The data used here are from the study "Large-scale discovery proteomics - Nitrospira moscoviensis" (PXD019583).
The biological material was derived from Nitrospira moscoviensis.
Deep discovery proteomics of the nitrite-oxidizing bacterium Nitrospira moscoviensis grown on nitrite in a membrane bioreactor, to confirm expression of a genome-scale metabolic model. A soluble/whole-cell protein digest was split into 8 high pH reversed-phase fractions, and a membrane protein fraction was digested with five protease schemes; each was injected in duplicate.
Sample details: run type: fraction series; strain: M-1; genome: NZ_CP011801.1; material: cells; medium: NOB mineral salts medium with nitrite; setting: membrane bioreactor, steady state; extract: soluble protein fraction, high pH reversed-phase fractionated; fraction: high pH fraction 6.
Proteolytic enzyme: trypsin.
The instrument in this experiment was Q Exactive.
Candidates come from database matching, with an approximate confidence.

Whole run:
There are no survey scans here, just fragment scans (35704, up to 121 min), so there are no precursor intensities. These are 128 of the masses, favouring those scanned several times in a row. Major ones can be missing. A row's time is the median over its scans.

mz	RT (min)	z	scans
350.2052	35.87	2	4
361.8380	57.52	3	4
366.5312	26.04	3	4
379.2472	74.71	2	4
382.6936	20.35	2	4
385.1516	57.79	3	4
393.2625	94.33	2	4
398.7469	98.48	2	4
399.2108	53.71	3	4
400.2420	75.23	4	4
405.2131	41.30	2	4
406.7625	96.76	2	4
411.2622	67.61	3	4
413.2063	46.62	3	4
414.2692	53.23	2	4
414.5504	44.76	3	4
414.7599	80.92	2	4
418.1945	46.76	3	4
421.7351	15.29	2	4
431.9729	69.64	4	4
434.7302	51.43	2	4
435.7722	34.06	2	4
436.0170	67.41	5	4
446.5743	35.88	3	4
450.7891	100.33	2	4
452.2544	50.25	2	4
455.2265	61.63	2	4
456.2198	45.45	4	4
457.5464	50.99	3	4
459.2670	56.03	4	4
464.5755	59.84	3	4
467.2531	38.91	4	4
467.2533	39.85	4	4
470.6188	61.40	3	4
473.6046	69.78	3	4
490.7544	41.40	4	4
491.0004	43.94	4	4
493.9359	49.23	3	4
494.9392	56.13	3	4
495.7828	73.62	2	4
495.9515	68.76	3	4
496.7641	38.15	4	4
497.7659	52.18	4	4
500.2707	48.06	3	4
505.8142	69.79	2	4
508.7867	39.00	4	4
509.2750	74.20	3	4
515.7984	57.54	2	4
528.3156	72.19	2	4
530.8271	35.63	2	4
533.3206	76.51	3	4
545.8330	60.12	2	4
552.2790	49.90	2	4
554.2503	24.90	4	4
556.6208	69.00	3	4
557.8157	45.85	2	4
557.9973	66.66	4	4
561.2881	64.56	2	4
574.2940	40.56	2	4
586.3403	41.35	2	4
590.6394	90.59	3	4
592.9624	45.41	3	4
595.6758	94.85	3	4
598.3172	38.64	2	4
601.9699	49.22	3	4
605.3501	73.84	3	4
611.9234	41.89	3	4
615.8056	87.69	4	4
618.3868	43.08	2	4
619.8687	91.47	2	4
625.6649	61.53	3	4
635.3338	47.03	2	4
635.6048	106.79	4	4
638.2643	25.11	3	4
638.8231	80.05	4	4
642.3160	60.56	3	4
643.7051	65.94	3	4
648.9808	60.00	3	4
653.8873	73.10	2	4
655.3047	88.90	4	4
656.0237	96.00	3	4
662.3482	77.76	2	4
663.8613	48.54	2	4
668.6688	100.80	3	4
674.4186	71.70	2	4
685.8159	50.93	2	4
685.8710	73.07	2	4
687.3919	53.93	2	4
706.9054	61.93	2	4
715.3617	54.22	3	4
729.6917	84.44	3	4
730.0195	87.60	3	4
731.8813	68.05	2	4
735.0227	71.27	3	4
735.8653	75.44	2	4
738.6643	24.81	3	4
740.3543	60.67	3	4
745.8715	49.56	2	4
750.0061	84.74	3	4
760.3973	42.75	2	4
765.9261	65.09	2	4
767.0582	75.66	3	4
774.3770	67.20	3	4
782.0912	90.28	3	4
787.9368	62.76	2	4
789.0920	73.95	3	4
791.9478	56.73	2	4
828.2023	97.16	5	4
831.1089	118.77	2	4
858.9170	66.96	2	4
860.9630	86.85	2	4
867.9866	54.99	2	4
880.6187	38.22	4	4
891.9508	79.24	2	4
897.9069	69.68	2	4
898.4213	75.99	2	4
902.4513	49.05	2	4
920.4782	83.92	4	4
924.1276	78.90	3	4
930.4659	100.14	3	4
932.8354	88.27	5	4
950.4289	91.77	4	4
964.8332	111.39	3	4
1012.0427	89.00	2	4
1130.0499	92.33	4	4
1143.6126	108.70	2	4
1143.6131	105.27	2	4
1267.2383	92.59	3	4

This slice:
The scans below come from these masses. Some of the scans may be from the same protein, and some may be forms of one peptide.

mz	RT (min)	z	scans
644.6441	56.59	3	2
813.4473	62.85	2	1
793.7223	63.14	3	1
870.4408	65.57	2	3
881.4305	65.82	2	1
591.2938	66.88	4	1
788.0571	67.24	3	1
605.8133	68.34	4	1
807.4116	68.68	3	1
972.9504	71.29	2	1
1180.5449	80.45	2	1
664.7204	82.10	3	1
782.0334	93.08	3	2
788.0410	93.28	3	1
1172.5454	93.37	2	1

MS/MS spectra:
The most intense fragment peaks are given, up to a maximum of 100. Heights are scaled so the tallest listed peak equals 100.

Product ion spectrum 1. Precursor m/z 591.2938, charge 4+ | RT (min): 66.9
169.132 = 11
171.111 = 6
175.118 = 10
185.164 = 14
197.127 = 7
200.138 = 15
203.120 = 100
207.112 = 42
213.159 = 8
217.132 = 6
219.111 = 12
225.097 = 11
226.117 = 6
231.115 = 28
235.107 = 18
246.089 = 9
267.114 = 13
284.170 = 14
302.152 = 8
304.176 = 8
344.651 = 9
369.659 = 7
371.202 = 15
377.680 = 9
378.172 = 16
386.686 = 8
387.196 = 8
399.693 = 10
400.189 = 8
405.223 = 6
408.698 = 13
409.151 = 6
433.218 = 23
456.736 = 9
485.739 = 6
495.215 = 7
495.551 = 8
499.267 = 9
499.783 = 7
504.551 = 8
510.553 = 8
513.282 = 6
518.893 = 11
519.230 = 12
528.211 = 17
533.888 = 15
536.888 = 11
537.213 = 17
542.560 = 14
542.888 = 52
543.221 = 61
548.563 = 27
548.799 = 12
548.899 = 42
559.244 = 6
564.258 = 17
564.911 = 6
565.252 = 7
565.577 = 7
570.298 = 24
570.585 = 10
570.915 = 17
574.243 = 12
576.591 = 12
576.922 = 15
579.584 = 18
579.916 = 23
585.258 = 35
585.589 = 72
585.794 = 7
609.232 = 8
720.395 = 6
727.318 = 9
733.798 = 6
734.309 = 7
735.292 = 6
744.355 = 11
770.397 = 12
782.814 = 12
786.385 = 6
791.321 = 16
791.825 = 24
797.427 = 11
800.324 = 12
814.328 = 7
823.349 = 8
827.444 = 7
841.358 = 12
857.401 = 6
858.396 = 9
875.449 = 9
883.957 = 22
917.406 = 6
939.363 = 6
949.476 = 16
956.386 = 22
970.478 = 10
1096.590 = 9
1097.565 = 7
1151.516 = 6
Ions assigned: 284.170 = y2; 371.202 = y3; 499.267 = y4; 570.298 = y5; 797.427 = y7; 1096.590 = y10; 548.799 = y10^2; 770.397 = y14^2; 883.957 = y16^2; 949.476 = y17^2; 231.115 = b2; 302.152 = b3; 875.449 = y16-NH3^2; 203.120 = a2; 409.151 = internal YMN
Possible identities:
#1 MVAYMNITDRADLANLAQSHK, 0.99
Protein: Aconitate hydratase A (acnA, A0A0K2G845)

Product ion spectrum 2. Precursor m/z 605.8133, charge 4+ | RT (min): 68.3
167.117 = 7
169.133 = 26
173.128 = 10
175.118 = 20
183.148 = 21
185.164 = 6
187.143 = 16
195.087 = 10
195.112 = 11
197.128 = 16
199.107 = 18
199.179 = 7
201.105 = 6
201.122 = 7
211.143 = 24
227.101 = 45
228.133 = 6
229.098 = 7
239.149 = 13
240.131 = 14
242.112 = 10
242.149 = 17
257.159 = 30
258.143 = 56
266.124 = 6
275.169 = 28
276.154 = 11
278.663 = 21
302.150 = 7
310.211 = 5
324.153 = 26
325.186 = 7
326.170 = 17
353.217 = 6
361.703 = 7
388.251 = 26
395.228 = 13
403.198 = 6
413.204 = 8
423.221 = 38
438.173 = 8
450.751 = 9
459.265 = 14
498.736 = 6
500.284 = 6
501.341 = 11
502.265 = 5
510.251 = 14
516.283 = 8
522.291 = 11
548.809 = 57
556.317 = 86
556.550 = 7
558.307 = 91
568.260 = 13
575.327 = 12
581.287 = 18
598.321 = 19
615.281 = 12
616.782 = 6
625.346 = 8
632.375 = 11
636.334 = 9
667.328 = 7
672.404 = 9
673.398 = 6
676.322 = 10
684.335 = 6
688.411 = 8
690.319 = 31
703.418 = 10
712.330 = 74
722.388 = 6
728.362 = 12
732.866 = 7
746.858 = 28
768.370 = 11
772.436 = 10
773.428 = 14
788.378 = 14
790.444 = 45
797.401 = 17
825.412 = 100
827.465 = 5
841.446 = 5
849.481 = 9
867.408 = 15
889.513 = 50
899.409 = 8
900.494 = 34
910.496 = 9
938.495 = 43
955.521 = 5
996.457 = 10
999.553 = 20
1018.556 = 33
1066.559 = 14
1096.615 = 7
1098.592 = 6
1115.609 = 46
Ions assigned: 175.118 = y1; 459.265 = y5; 556.317 = y6; 278.663 = y6^2; 827.465 = y9; 195.087 = b2; 438.173 = b5; 568.260 = b11^2; 616.782 = b12^2; 690.319 = b13^2; 746.858 = b14^2; 910.496 = y10-H2O; 1018.556 = y20-H2O^2; 788.378 = b15-H2O^2; 867.408 = b17-H2O^2
Possible identities:
#1 HGDGAVTDRPEPFLTASIPGIGGR, 0.90
Protein: tRNA pseudouridine synthase D (truD, A0A0K2G7H7)

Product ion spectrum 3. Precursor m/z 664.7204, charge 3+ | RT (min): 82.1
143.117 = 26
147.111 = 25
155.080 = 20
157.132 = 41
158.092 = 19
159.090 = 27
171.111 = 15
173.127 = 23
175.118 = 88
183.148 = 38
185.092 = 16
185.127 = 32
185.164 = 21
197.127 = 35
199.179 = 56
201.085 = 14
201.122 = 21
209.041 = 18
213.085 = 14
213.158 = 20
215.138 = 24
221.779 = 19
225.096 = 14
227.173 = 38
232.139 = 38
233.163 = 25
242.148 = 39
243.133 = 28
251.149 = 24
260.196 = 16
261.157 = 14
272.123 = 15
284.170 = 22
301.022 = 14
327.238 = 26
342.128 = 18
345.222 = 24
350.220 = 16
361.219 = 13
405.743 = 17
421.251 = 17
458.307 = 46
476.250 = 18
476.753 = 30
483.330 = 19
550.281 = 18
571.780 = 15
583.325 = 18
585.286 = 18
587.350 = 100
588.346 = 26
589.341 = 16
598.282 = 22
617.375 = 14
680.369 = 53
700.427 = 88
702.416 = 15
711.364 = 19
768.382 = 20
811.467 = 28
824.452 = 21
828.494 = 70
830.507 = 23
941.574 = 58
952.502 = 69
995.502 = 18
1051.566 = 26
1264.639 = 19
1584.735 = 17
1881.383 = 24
Ions assigned: 175.118 = y1; 232.139 = y2; 345.222 = y3; 458.307 = y4; 587.350 = y5; 700.427 = y6; 828.494 = y7; 941.574 = y8; 185.127 = b2; 242.148 = b3; 483.330 = b5; 824.452 = b8; 952.502 = b9; 476.753 = b9^2; 1051.566 = b10; 158.092 = y1-NH3; 811.467 = y7-NH3; 405.743 = y7-H2O^2; 233.163 = b5-H2O^2; 157.132 = a2; 143.117 = internal GL-CO; 171.111 = internal GL; 185.092 = internal PD-CO; 185.164 = internal VL-CO; 199.179 = internal IL-CO; 213.085 = internal PD; 213.158 = internal VL; 215.138 = internal IE-CO; 227.173 = internal IL; 243.133 = internal IE; 342.128 = internal PDE
Possible identities:
#1 LAGLKPDEQVLQIEILGR, 0.99
Protein: tRNA pseudouridine synthase D (truD, A0A0K2G7H7)

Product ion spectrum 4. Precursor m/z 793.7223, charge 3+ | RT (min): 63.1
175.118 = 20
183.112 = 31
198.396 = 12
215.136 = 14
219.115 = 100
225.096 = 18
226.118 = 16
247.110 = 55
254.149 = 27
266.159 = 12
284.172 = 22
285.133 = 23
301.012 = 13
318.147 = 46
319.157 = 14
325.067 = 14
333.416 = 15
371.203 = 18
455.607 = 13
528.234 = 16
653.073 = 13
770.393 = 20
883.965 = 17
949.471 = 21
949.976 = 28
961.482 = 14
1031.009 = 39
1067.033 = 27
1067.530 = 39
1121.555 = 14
Ions assigned: 284.172 = y2; 371.203 = y3; 770.393 = y14^2; 883.965 = y16^2; 949.471 = y17^2; 1031.009 = y18^2; 247.110 = b2; 318.147 = b3; 266.159 = y2-H2O; 183.112 = b2-CH4SO; 254.149 = b3-CH4SO; 219.115 = a2; 225.096 = internal SH; 949.976 = y17^2 M+1
Possible identities:
#1 M[Oxidation]VAYMNITDRADLANLAQSHK selected as M+1, 0.90
Protein: Aconitate hydratase A (acnA, A0A0K2G845)

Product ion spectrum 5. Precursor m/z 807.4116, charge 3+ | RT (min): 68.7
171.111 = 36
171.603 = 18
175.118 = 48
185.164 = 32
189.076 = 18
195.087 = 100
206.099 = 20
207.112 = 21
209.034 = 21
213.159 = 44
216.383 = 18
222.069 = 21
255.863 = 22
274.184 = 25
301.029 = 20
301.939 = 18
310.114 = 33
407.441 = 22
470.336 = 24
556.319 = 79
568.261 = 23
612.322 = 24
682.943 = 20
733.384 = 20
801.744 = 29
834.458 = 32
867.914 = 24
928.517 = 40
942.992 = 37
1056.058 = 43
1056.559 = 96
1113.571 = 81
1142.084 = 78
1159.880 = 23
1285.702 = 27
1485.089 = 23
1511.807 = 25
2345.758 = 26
The same neutral mass as scan 2, in a different charge state and at about the same time. Shared peaks include that scan's b2, b11^2, y1 and y6.
Ions assigned: 175.118 = y1; 556.319 = y6; 928.517 = y10; 1285.702 = y13; 1511.807 = y15; 834.458 = y16^2; 1056.058 = y21^2; 1113.571 = y22^2; 1142.084 = y23^2; 195.087 = b2; 310.114 = b3; 568.261 = b11^2; 867.914 = b17-NH3^2; 801.744 = parent-NH3^3; 171.111 = internal AV; 1056.559 = y21^2 M+1
Possible identities:
#1 HGDGAVTDRPEPFLTASIPGIGGR, 0.90
Protein: tRNA pseudouridine synthase D (truD, A0A0K2G7H7)

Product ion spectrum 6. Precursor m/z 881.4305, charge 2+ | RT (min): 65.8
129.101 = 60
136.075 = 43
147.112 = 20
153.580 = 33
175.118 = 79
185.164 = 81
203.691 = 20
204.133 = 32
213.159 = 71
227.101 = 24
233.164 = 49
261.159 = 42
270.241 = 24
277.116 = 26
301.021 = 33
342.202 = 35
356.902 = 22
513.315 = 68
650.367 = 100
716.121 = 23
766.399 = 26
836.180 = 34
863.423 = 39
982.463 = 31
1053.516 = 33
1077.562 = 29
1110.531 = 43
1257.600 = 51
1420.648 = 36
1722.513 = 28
Ions assigned: 147.112 = y1; 204.133 = y2; 1053.516 = y11; 1110.531 = y12; 1257.600 = y13; 1420.648 = y14; 213.159 = b2; 342.202 = b3; 863.423 = b8; 129.101 = y1-H2O; 185.164 = a2; 136.075 = Imm-Y
Possible identities:
#1 IVEYFGPGAETISATGK with a sodium ion in place of a proton (+21.982 Da) (unlocalised), 0.90
Protein: Aconitate hydratase A (acnA, A0A0K2G845)

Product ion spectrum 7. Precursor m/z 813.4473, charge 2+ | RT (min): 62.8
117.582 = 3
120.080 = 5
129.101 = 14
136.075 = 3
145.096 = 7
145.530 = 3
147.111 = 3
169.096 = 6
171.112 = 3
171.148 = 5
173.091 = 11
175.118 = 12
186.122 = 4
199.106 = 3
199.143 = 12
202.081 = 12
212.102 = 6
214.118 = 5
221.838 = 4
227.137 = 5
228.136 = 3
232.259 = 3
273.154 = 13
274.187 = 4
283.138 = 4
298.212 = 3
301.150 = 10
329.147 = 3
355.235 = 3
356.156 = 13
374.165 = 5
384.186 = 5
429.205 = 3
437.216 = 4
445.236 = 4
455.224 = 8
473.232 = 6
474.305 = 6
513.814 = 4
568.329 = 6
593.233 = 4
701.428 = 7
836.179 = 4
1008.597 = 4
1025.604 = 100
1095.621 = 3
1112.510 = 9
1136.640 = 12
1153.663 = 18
Ions assigned: 175.118 = y1; 274.187 = y2; 474.305 = y4; 701.428 = y6; 1025.604 = y9; 1153.663 = y10; 173.091 = b2; 374.165 = b5; 473.232 = b6; 1136.640 = y10-NH3; 568.329 = y10-H2O^2; 356.156 = b5-H2O; 455.224 = b6-H2O; 145.096 = a2; 445.236 = a6; 202.081 = internal SGG; 212.102 = internal PN; 214.118 = internal GGV; 301.150 = internal SGGV
Possible identities:
#1 TASGGVQPNLNLSLVR, 0.99
Protein: Type I restriction modification DNA specificity domain-containing protein (NITMOv2_1887, A0A0K2GCI1)

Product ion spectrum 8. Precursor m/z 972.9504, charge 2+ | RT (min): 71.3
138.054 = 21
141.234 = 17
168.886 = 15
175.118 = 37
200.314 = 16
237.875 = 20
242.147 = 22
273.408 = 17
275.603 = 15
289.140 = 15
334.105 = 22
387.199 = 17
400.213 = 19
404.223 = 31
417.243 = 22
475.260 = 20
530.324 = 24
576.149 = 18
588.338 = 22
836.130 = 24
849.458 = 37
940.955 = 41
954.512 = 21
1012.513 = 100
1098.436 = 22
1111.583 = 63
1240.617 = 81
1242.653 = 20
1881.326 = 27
Ions assigned: 175.118 = y1; 404.223 = y4; 475.260 = y5; 588.338 = y6; 849.458 = y8; 1012.513 = y9; 1111.583 = y10; 1240.617 = y11; 334.105 = b3; 387.199 = y4-NH3; 940.955 = parent-CH4SO^2
Possible identities:
#1 AM[Oxidation]DENKEVYNFLASAAR, 0.90
Protein: Aconitate hydratase A (acnA, A0A0K2G845)

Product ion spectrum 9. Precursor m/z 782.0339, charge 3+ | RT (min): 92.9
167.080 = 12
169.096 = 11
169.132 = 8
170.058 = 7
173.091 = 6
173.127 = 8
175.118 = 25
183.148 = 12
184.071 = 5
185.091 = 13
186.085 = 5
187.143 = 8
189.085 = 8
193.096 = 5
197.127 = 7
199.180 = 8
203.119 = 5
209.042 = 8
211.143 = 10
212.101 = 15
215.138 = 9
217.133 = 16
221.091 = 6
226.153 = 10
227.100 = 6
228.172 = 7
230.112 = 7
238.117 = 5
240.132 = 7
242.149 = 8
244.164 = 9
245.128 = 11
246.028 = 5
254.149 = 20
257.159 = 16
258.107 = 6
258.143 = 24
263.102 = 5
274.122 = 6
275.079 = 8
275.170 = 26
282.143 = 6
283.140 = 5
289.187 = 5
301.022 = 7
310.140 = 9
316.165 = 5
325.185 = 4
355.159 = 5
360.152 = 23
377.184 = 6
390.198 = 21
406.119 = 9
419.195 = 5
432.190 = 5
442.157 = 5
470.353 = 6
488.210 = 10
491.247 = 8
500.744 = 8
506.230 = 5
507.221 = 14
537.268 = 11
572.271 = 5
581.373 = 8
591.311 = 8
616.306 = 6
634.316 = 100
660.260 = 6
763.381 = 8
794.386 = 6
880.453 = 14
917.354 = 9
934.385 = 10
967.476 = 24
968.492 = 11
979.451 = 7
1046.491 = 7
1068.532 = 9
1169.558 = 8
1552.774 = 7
Ions assigned: 275.170 = y2; 390.198 = y3; 537.268 = y4; 634.316 = y5; 880.453 = y7; 967.476 = y8; 1068.532 = y9; 432.190 = b4; 257.159 = y2-H2O; 258.143 = y2-NH3; 616.306 = y5-H2O; 763.381 = y6-H2O; 254.149 = b3-H2O; 917.354 = b9-NH3; 244.164 = a3; 212.101 = internal GAT-H2O; 230.112 = internal GAT; 242.149 = internal LGA; 258.107 = internal GAE; 360.152 = internal PFD; 406.119 = internal C[Carbamidomethyl]NM; 488.210 = internal PFDQ; 507.221 = internal FPFD
Possible identities:
#1 GTIC[Carbamidomethyl]NMGAELGATTSVFPFDQK, 0.90
Protein: Aconitate hydratase A (acnA, A0A0K2G845)

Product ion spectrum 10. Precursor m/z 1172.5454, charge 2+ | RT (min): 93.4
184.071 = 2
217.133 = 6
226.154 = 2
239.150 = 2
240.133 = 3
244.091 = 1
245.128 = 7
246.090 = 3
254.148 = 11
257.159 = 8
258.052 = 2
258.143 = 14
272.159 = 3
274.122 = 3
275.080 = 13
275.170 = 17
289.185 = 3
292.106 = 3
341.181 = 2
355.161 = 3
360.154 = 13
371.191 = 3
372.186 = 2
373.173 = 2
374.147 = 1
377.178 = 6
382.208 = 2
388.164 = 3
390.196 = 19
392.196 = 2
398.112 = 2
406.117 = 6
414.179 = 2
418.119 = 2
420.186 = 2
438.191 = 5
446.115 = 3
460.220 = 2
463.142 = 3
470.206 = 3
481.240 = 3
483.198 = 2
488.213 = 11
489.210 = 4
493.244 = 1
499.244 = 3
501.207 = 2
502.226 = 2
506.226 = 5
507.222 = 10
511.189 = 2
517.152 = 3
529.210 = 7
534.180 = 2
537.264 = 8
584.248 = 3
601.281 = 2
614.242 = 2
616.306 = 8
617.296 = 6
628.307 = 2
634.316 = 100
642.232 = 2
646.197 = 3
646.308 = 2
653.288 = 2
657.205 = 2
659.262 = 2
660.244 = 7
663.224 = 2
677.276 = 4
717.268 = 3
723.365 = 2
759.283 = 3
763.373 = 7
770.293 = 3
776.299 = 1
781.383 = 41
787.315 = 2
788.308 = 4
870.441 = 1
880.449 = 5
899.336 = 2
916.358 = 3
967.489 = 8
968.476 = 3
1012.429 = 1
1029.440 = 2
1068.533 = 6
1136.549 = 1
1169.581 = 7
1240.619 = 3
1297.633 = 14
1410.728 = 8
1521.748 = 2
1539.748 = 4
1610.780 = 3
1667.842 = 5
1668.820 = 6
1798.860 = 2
Same neutral mass as scan 9, in a different charge state. Recurring here: scan 9's y2, y3, y4, y5, y7, y8 and y9.
Ions assigned: 275.170 = y2; 390.196 = y3; 537.264 = y4; 634.316 = y5; 781.383 = y6; 880.449 = y7; 967.489 = y8; 1068.533 = y9; 1169.581 = y10; 1240.619 = y11; 1297.633 = y12; 1410.728 = y13; 1539.748 = y14; 1610.780 = y15; 1667.842 = y16; 1798.860 = y17; 272.159 = b3; 677.276 = b6; 257.159 = y2-H2O; 258.143 = y2-NH3; 372.186 = y3-H2O; 373.173 = y3-NH3; 616.306 = y5-H2O; 617.296 = y5-NH3; 763.373 = y6-H2O; 1521.748 = y14-H2O; 254.148 = b3-H2O; 414.179 = b4-H2O; 529.210 = b5-NH3; 659.262 = b6-H2O; 660.244 = b6-NH3; 717.268 = b7-NH3; 787.315 = b8-H2O; 788.308 = b8-NH3; 916.358 = b9-H2O; 1029.440 = b10-H2O; 217.133 = internal FP-CO; 244.091 = internal DQ; 245.128 = internal FP; 246.090 = internal NM; 274.122 = internal IC[Carbamidomethyl]; 275.080 = internal C[Carbamidomethyl]N; 360.154 = internal PFD; 371.191 = internal GAEL; 374.147 = internal NMGA; 388.164 = internal IC[Carbamidomethyl]N; 392.196 = internal FPF; 406.117 = internal C[Carbamidomethyl]NM; 463.142 = internal C[Carbamidomethyl]NMG; 488.213 = internal PFDQ; 489.210 = internal TIC[Carbamidomethyl]N; 507.222 = internal FPFD
Possible identities:
#1 GTIC[Carbamidomethyl]NMGAELGATTSVFPFDQK, 0.99
Protein: Aconitate hydratase A (acnA, A0A0K2G845)

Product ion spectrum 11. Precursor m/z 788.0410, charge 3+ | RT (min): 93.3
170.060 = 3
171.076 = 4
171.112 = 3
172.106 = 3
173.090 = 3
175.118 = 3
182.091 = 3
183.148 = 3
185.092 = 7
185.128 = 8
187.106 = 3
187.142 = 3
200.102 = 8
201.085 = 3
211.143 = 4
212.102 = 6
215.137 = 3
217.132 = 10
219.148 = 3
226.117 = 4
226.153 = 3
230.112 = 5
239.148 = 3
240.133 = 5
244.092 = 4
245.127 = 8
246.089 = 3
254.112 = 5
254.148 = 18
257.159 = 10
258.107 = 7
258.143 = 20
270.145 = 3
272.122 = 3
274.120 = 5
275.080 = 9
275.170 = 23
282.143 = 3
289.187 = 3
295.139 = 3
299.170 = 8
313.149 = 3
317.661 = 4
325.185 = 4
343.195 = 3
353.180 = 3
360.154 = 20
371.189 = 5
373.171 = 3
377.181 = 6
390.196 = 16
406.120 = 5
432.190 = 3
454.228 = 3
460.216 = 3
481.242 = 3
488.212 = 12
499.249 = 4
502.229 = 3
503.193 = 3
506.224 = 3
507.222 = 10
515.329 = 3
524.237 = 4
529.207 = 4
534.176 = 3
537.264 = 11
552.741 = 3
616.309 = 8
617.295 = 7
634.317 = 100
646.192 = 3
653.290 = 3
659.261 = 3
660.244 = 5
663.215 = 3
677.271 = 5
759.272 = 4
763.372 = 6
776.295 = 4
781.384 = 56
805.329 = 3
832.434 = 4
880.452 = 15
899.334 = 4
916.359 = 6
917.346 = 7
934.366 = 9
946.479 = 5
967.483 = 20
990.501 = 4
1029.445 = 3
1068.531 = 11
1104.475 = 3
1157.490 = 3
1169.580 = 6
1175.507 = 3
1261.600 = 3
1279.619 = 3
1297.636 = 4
Ions assigned: 275.170 = y2; 390.196 = y3; 537.264 = y4; 634.317 = y5; 317.661 = y5^2; 781.384 = y6; 880.452 = y7; 967.483 = y8; 1068.531 = y9; 1169.580 = y10; 1297.636 = y12; 432.190 = b4; 257.159 = y2-H2O; 258.143 = y2-NH3; 373.171 = y3-NH3; 616.309 = y5-H2O; 617.295 = y5-NH3; 763.372 = y6-H2O; 1279.619 = y12-H2O; 254.148 = b3-H2O; 529.207 = b5-NH3; 171.112 = internal LG; 173.090 = internal AT; 187.106 = internal SV; 187.142 = internal TI-CO; 201.085 = internal AE; 212.102 = internal GAT-H2O; 215.137 = internal TI; 217.132 = internal FP-CO; 230.112 = internal GAT; 244.092 = internal DQ; 245.127 = internal FP; 258.107 = internal GAE; 274.120 = internal IC[Carbamidomethyl]; 275.080 = internal C[Carbamidomethyl]N; 343.195 = internal LGAT; 360.154 = internal PFD; 371.189 = internal GAEL; 488.212 = internal PFDQ; 507.222 = internal FPFD
Possible identities:
#1 GTIC[Carbamidomethyl]NM[Oxidation]GAELGATTSVFPFDQK selected as M+2, 0.85
Protein: Aconitate hydratase A (acnA, A0A0K2G845)

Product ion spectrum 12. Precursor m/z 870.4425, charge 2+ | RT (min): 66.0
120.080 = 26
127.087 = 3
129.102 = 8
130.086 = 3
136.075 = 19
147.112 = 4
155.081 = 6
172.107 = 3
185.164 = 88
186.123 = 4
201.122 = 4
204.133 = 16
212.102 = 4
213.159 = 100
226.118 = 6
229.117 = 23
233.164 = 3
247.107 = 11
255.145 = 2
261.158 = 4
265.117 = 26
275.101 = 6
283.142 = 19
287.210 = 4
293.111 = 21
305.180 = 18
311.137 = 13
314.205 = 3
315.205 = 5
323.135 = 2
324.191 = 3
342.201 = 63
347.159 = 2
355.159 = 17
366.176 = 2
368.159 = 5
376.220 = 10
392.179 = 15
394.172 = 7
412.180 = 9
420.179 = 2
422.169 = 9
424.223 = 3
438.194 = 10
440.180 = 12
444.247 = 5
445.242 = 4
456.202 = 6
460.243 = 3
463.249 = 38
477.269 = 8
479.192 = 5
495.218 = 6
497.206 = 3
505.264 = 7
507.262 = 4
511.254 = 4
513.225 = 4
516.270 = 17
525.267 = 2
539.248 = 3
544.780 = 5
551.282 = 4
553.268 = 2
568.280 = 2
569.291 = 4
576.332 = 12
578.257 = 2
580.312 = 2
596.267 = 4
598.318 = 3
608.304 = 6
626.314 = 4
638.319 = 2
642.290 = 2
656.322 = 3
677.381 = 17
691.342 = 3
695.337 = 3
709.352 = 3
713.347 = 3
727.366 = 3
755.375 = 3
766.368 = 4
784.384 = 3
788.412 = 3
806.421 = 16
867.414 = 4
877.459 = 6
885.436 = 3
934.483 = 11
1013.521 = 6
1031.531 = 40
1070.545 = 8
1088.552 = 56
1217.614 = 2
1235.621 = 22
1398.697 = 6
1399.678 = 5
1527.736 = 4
Compared with scan 6, the neutral mass is about 21.98 Da lighter. Shared peaks include scan 6's b2, b3, y1 and y2. Moved by the same mass: scan 6's y11 to 1031.531, y12 to 1088.552, y13 to 1235.621.
Ions assigned: 147.112 = y1; 204.133 = y2; 305.180 = y3; 376.220 = y4; 463.249 = y5; 576.332 = y6; 677.381 = y7; 877.459 = y9; 1031.531 = y11; 516.270 = y11^2; 1088.552 = y12; 544.780 = y12^2; 1235.621 = y13; 1527.736 = y15; 213.159 = b2; 342.201 = b3; 505.264 = b4; 709.352 = b6; 129.102 = y1-H2O; 130.086 = y1-NH3; 186.123 = y2-H2O; 445.242 = y5-H2O; 1013.521 = y11-H2O; 507.262 = y11-H2O^2; 1070.545 = y12-H2O; 1217.614 = y13-H2O; 324.191 = b3-H2O; 691.342 = b6-H2O; 185.164 = a2; 314.205 = a3; 477.269 = a4; 127.087 = internal GP-CO; 155.081 = internal GP; 201.122 = internal IS; 212.102 = internal GPG; 226.118 = internal PGA; 229.117 = internal VE; 265.117 = internal EY-CO; 275.101 = internal EY-H2O; 283.142 = internal YF-CO; 293.111 = internal EY; 311.137 = internal YF; 355.159 = internal PGAE; 368.159 = internal YFG; 392.179 = internal VEY; 422.169 = internal EYF-H2O; 440.180 = internal EYF; 539.248 = internal VEYF; 569.291 = internal PGAETI; 120.080 = Imm-F; 136.075 = Imm-Y
Possible identities:
#1 IVEYFGPGAETISATGK, 0.99
Protein: Aconitate hydratase A (acnA, A0A0K2G845)

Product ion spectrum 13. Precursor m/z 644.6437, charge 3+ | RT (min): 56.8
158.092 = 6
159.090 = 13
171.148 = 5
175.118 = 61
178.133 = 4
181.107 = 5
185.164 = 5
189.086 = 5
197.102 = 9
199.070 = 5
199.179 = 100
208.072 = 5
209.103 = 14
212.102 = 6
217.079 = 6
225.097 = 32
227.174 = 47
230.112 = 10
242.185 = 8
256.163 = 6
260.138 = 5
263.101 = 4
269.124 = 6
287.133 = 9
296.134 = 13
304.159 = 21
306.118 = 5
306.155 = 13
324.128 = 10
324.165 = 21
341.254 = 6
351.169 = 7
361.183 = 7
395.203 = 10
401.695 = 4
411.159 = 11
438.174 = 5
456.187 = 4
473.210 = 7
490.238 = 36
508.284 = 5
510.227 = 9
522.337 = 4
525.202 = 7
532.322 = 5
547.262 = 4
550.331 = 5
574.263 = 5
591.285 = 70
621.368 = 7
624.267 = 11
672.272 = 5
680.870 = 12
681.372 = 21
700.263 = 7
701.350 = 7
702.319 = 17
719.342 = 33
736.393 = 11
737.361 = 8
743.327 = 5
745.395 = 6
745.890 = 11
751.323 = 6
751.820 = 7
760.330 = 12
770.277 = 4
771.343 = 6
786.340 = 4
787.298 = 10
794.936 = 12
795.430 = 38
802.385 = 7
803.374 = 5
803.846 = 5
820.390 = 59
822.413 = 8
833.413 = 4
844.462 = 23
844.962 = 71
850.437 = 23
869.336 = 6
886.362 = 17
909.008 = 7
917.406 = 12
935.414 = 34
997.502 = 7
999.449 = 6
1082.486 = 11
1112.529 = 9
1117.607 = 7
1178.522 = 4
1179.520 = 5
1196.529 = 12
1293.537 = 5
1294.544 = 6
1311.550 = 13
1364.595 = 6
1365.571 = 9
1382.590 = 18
Ions assigned: 175.118 = y1; 304.159 = y2; 490.238 = y3; 591.285 = y4; 719.342 = y5; 820.390 = y6; 935.414 = y7; 1082.486 = y8; 1196.529 = y9; 1311.550 = y10; 1382.590 = y11; 760.330 = y12^2; 803.846 = y13^2; 227.174 = b2; 550.331 = b5; 621.368 = b6; 736.393 = b7; 850.437 = b8; 997.502 = b9; 1112.529 = b10; 158.092 = y1-NH3; 287.133 = y2-NH3; 473.210 = y3-NH3; 574.263 = y4-NH3; 702.319 = y5-NH3; 351.169 = y5-H2O^2; 802.385 = y6-H2O; 401.695 = y6-H2O^2; 917.406 = y7-H2O; 1178.522 = y9-H2O; 1293.537 = y10-H2O; 1365.571 = y11-NH3; 751.323 = y12-H2O^2; 751.820 = y12-NH3^2; 532.322 = b5-H2O; 833.413 = b8-NH3; 199.179 = a2; 522.337 = a5; 181.107 = internal HA-CO; 189.086 = internal DT-CO; 197.102 = internal SH-CO; 199.070 = internal DT-H2O; 209.103 = internal HA; 212.102 = internal TQ-H2O; 217.079 = internal DT; 225.097 = internal SH; 230.112 = internal TQ; 263.101 = internal FD; 296.134 = internal SHA; 306.155 = internal VSH-H2O; 324.128 = internal HAD; 324.165 = internal VSH; 395.203 = internal VSHA; 411.159 = internal SHAD; 438.174 = internal HADN; 159.090 = Imm-W; 1179.520 = y9-H2O M+1; 1294.544 = y10-H2O M+1
Possible identities:
#1 ILVSHADNFDTQTWER, 0.99
Protein: Aconitate hydratase A (acnA, A0A0K2G845)

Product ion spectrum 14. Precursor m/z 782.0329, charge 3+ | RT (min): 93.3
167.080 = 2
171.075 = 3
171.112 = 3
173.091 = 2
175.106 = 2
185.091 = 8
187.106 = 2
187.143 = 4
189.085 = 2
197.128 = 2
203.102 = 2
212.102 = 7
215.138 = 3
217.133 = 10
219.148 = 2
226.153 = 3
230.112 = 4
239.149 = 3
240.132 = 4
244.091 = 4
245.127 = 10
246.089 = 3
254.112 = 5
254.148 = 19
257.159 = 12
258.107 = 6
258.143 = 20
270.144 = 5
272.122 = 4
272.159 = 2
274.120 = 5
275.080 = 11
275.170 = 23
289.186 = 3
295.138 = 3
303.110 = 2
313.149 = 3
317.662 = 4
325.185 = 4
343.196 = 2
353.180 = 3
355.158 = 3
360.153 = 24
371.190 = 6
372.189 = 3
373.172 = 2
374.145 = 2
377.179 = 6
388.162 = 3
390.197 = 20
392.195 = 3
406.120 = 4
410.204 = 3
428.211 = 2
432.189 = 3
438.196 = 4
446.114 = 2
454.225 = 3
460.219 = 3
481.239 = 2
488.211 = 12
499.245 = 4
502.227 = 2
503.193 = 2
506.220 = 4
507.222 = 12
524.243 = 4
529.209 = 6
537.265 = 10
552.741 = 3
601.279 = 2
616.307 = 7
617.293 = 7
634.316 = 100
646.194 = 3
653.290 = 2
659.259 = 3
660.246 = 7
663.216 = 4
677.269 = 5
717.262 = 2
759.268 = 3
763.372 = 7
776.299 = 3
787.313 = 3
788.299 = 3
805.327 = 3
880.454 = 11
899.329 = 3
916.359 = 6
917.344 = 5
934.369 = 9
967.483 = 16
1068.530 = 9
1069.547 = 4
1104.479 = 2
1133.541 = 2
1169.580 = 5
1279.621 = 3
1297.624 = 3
Same neutral mass as scan 10, in a different charge state and at about the same time. The peaks in common include that scan's y3, y4, y5, y7, y8, y9, y10 and y12.
Ions assigned: 275.170 = y2; 390.197 = y3; 537.265 = y4; 634.316 = y5; 317.662 = y5^2; 880.454 = y7; 967.483 = y8; 1068.530 = y9; 1169.580 = y10; 1297.624 = y12; 272.159 = b3; 432.189 = b4; 677.269 = b6; 805.327 = b8; 934.369 = b9; 1104.479 = b11; 257.159 = y2-H2O; 258.143 = y2-NH3; 372.189 = y3-H2O; 373.172 = y3-NH3; 616.307 = y5-H2O; 617.293 = y5-NH3; 763.372 = y6-H2O; 1279.621 = y12-H2O; 254.148 = b3-H2O; 529.209 = b5-NH3; 659.259 = b6-H2O; 660.246 = b6-NH3; 717.262 = b7-NH3; 787.313 = b8-H2O; 788.299 = b8-NH3; 916.359 = b9-H2O; 917.344 = b9-NH3; 171.075 = internal TS-H2O; 171.112 = internal LG; 173.091 = internal AT; 175.106 = internal TT-CO; 185.091 = internal TT-H2O; 187.106 = internal SV; 187.143 = internal TI-CO; 189.085 = internal TS; 197.128 = internal TI-H2O; 203.102 = internal TT; 212.102 = internal GAT-H2O; 215.138 = internal TI; 217.133 = internal FP-CO; 230.112 = internal GAT; 244.091 = internal DQ; 245.127 = internal FP; 246.089 = internal NM; 258.107 = internal GAE; 274.120 = internal IC[Carbamidomethyl]; 275.080 = internal C[Carbamidomethyl]N; 303.110 = internal NMG; 343.196 = internal LGAT; 360.153 = internal PFD; 371.190 = internal GAEL; 374.145 = internal NMGA; 388.162 = internal IC[Carbamidomethyl]N; 392.195 = internal FPF; 406.120 = internal C[Carbamidomethyl]NM; 488.211 = internal PFDQ; 507.222 = internal FPFD
Possible identities:
#1 GTIC[Carbamidomethyl]NMGAELGATTSVFPFDQK, 0.99
Protein: Aconitate hydratase A (acnA, A0A0K2G845)

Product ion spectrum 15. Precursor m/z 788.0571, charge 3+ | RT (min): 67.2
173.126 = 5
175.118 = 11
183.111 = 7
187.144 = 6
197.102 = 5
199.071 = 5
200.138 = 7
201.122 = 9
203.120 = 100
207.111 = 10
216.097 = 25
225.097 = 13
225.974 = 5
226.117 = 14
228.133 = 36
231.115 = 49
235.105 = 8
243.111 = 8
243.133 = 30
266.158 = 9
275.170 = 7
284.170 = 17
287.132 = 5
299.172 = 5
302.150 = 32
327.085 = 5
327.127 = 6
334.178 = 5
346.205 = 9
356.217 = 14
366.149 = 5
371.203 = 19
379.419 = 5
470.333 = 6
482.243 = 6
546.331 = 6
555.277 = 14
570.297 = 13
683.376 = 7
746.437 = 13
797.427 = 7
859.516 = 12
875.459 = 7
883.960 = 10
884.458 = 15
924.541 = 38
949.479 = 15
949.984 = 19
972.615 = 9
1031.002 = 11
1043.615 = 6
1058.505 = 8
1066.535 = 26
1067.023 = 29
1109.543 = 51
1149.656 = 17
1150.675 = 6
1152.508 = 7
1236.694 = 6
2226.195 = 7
Same neutral mass as scan 1, in a different charge state and at about the same time. Shared peaks include that scan's b2, b3, y2, y3, y5, y7, y16^2 and y17^2.
Ions assigned: 284.170 = y2; 371.203 = y3; 570.297 = y5; 683.376 = y6; 797.427 = y7; 883.960 = y16^2; 949.479 = y17^2; 1031.002 = y18^2; 1066.535 = y19^2; 231.115 = b2; 302.150 = b3; 266.158 = y2-H2O; 482.243 = y4-NH3; 875.459 = y16-NH3^2; 203.120 = a2; 287.132 = internal AQS; 299.172 = internal LAN; 334.178 = internal VAY; 366.149 = internal AYM; 884.458 = y16^2 M+1; 949.984 = y17^2 M+1
Possible identities:
#1 MVAYMNITDRADLANLAQSHK, 0.90
Protein: Aconitate hydratase A (acnA, A0A0K2G845)

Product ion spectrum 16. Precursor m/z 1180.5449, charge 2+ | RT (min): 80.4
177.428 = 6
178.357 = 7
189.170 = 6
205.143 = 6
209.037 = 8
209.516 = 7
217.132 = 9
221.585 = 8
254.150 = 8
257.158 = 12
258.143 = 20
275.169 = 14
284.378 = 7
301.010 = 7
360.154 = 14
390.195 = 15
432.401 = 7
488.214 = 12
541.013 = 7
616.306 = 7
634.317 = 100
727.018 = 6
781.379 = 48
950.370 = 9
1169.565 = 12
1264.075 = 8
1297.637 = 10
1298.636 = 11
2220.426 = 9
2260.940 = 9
Relative to scan 9, this peptide measures about 16.00 Da heavier. The peaks in common include scan 9's y2, y3 and y5.
Ions assigned: 275.169 = y2; 390.195 = y3; 634.317 = y5; 781.379 = y6; 1169.565 = y10; 1297.637 = y12; 950.370 = b9; 257.158 = y2-H2O; 258.143 = y2-NH3; 616.306 = y5-H2O; 254.150 = b3-H2O; 360.154 = internal PFD; 1298.636 = y12 M+1
Possible identities:
#1 GTIC[Carbamidomethyl]NM[Oxidation]GAELGATTSVFPFDQK, 0.90
Protein: Aconitate hydratase A (acnA, A0A0K2G845)

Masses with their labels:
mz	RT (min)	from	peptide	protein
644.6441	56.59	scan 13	ILVSHADNFDTQTWER	acnA
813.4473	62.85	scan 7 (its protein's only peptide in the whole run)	TASGGVQPNLNLSLVR	Type I restriction modification DNA specificity domain-containing protein (A0A0K2GCI1) (rests on one peptide)
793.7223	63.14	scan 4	M[Oxidation]VAYMNITDRADLANLAQSHK selected as M+1	acnA
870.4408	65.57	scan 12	IVEYFGPGAETISATGK	acnA
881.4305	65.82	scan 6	IVEYFGPGAETISATGK plus a sodium ion in place of a proton (+21.982 Da), site not determined	acnA
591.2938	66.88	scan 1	MVAYMNITDRADLANLAQSHK	acnA
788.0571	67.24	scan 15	MVAYMNITDRADLANLAQSHK	acnA
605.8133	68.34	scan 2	HGDGAVTDRPEPFLTASIPGIGGR	truD
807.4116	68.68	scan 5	HGDGAVTDRPEPFLTASIPGIGGR	truD
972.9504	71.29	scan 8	AM[Oxidation]DENKEVYNFLASAAR	acnA
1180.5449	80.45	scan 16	GTIC[Carbamidomethyl]NM[Oxidation]GAELGATTSVFPFDQK	acnA
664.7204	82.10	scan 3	LAGLKPDEQVLQIEILGR	truD
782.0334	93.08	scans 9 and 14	GTIC[Carbamidomethyl]NMGAELGATTSVFPFDQK	acnA
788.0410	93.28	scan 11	GTIC[Carbamidomethyl]NM[Oxidation]GAELGATTSVFPFDQK selected as M+2	acnA
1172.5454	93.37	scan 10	GTIC[Carbamidomethyl]NMGAELGATTSVFPFDQK	acnA

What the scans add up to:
- Scans 1, 4, 6, 8, 9, 10, 11, 12, 13, 14, 15 and 16: 5 peptides of Aconitate hydratase A (acnA, A0A0K2G845). These scans cover residues 34-49, 108-124 and 229-288 of its 748 residues.
- Scans 2, 3 and 5: 2 peptides of tRNA pseudouridine synthase D (truD, A0A0K2G7H7). These scans cover residues 10-33 and 113-130 of its 362 residues.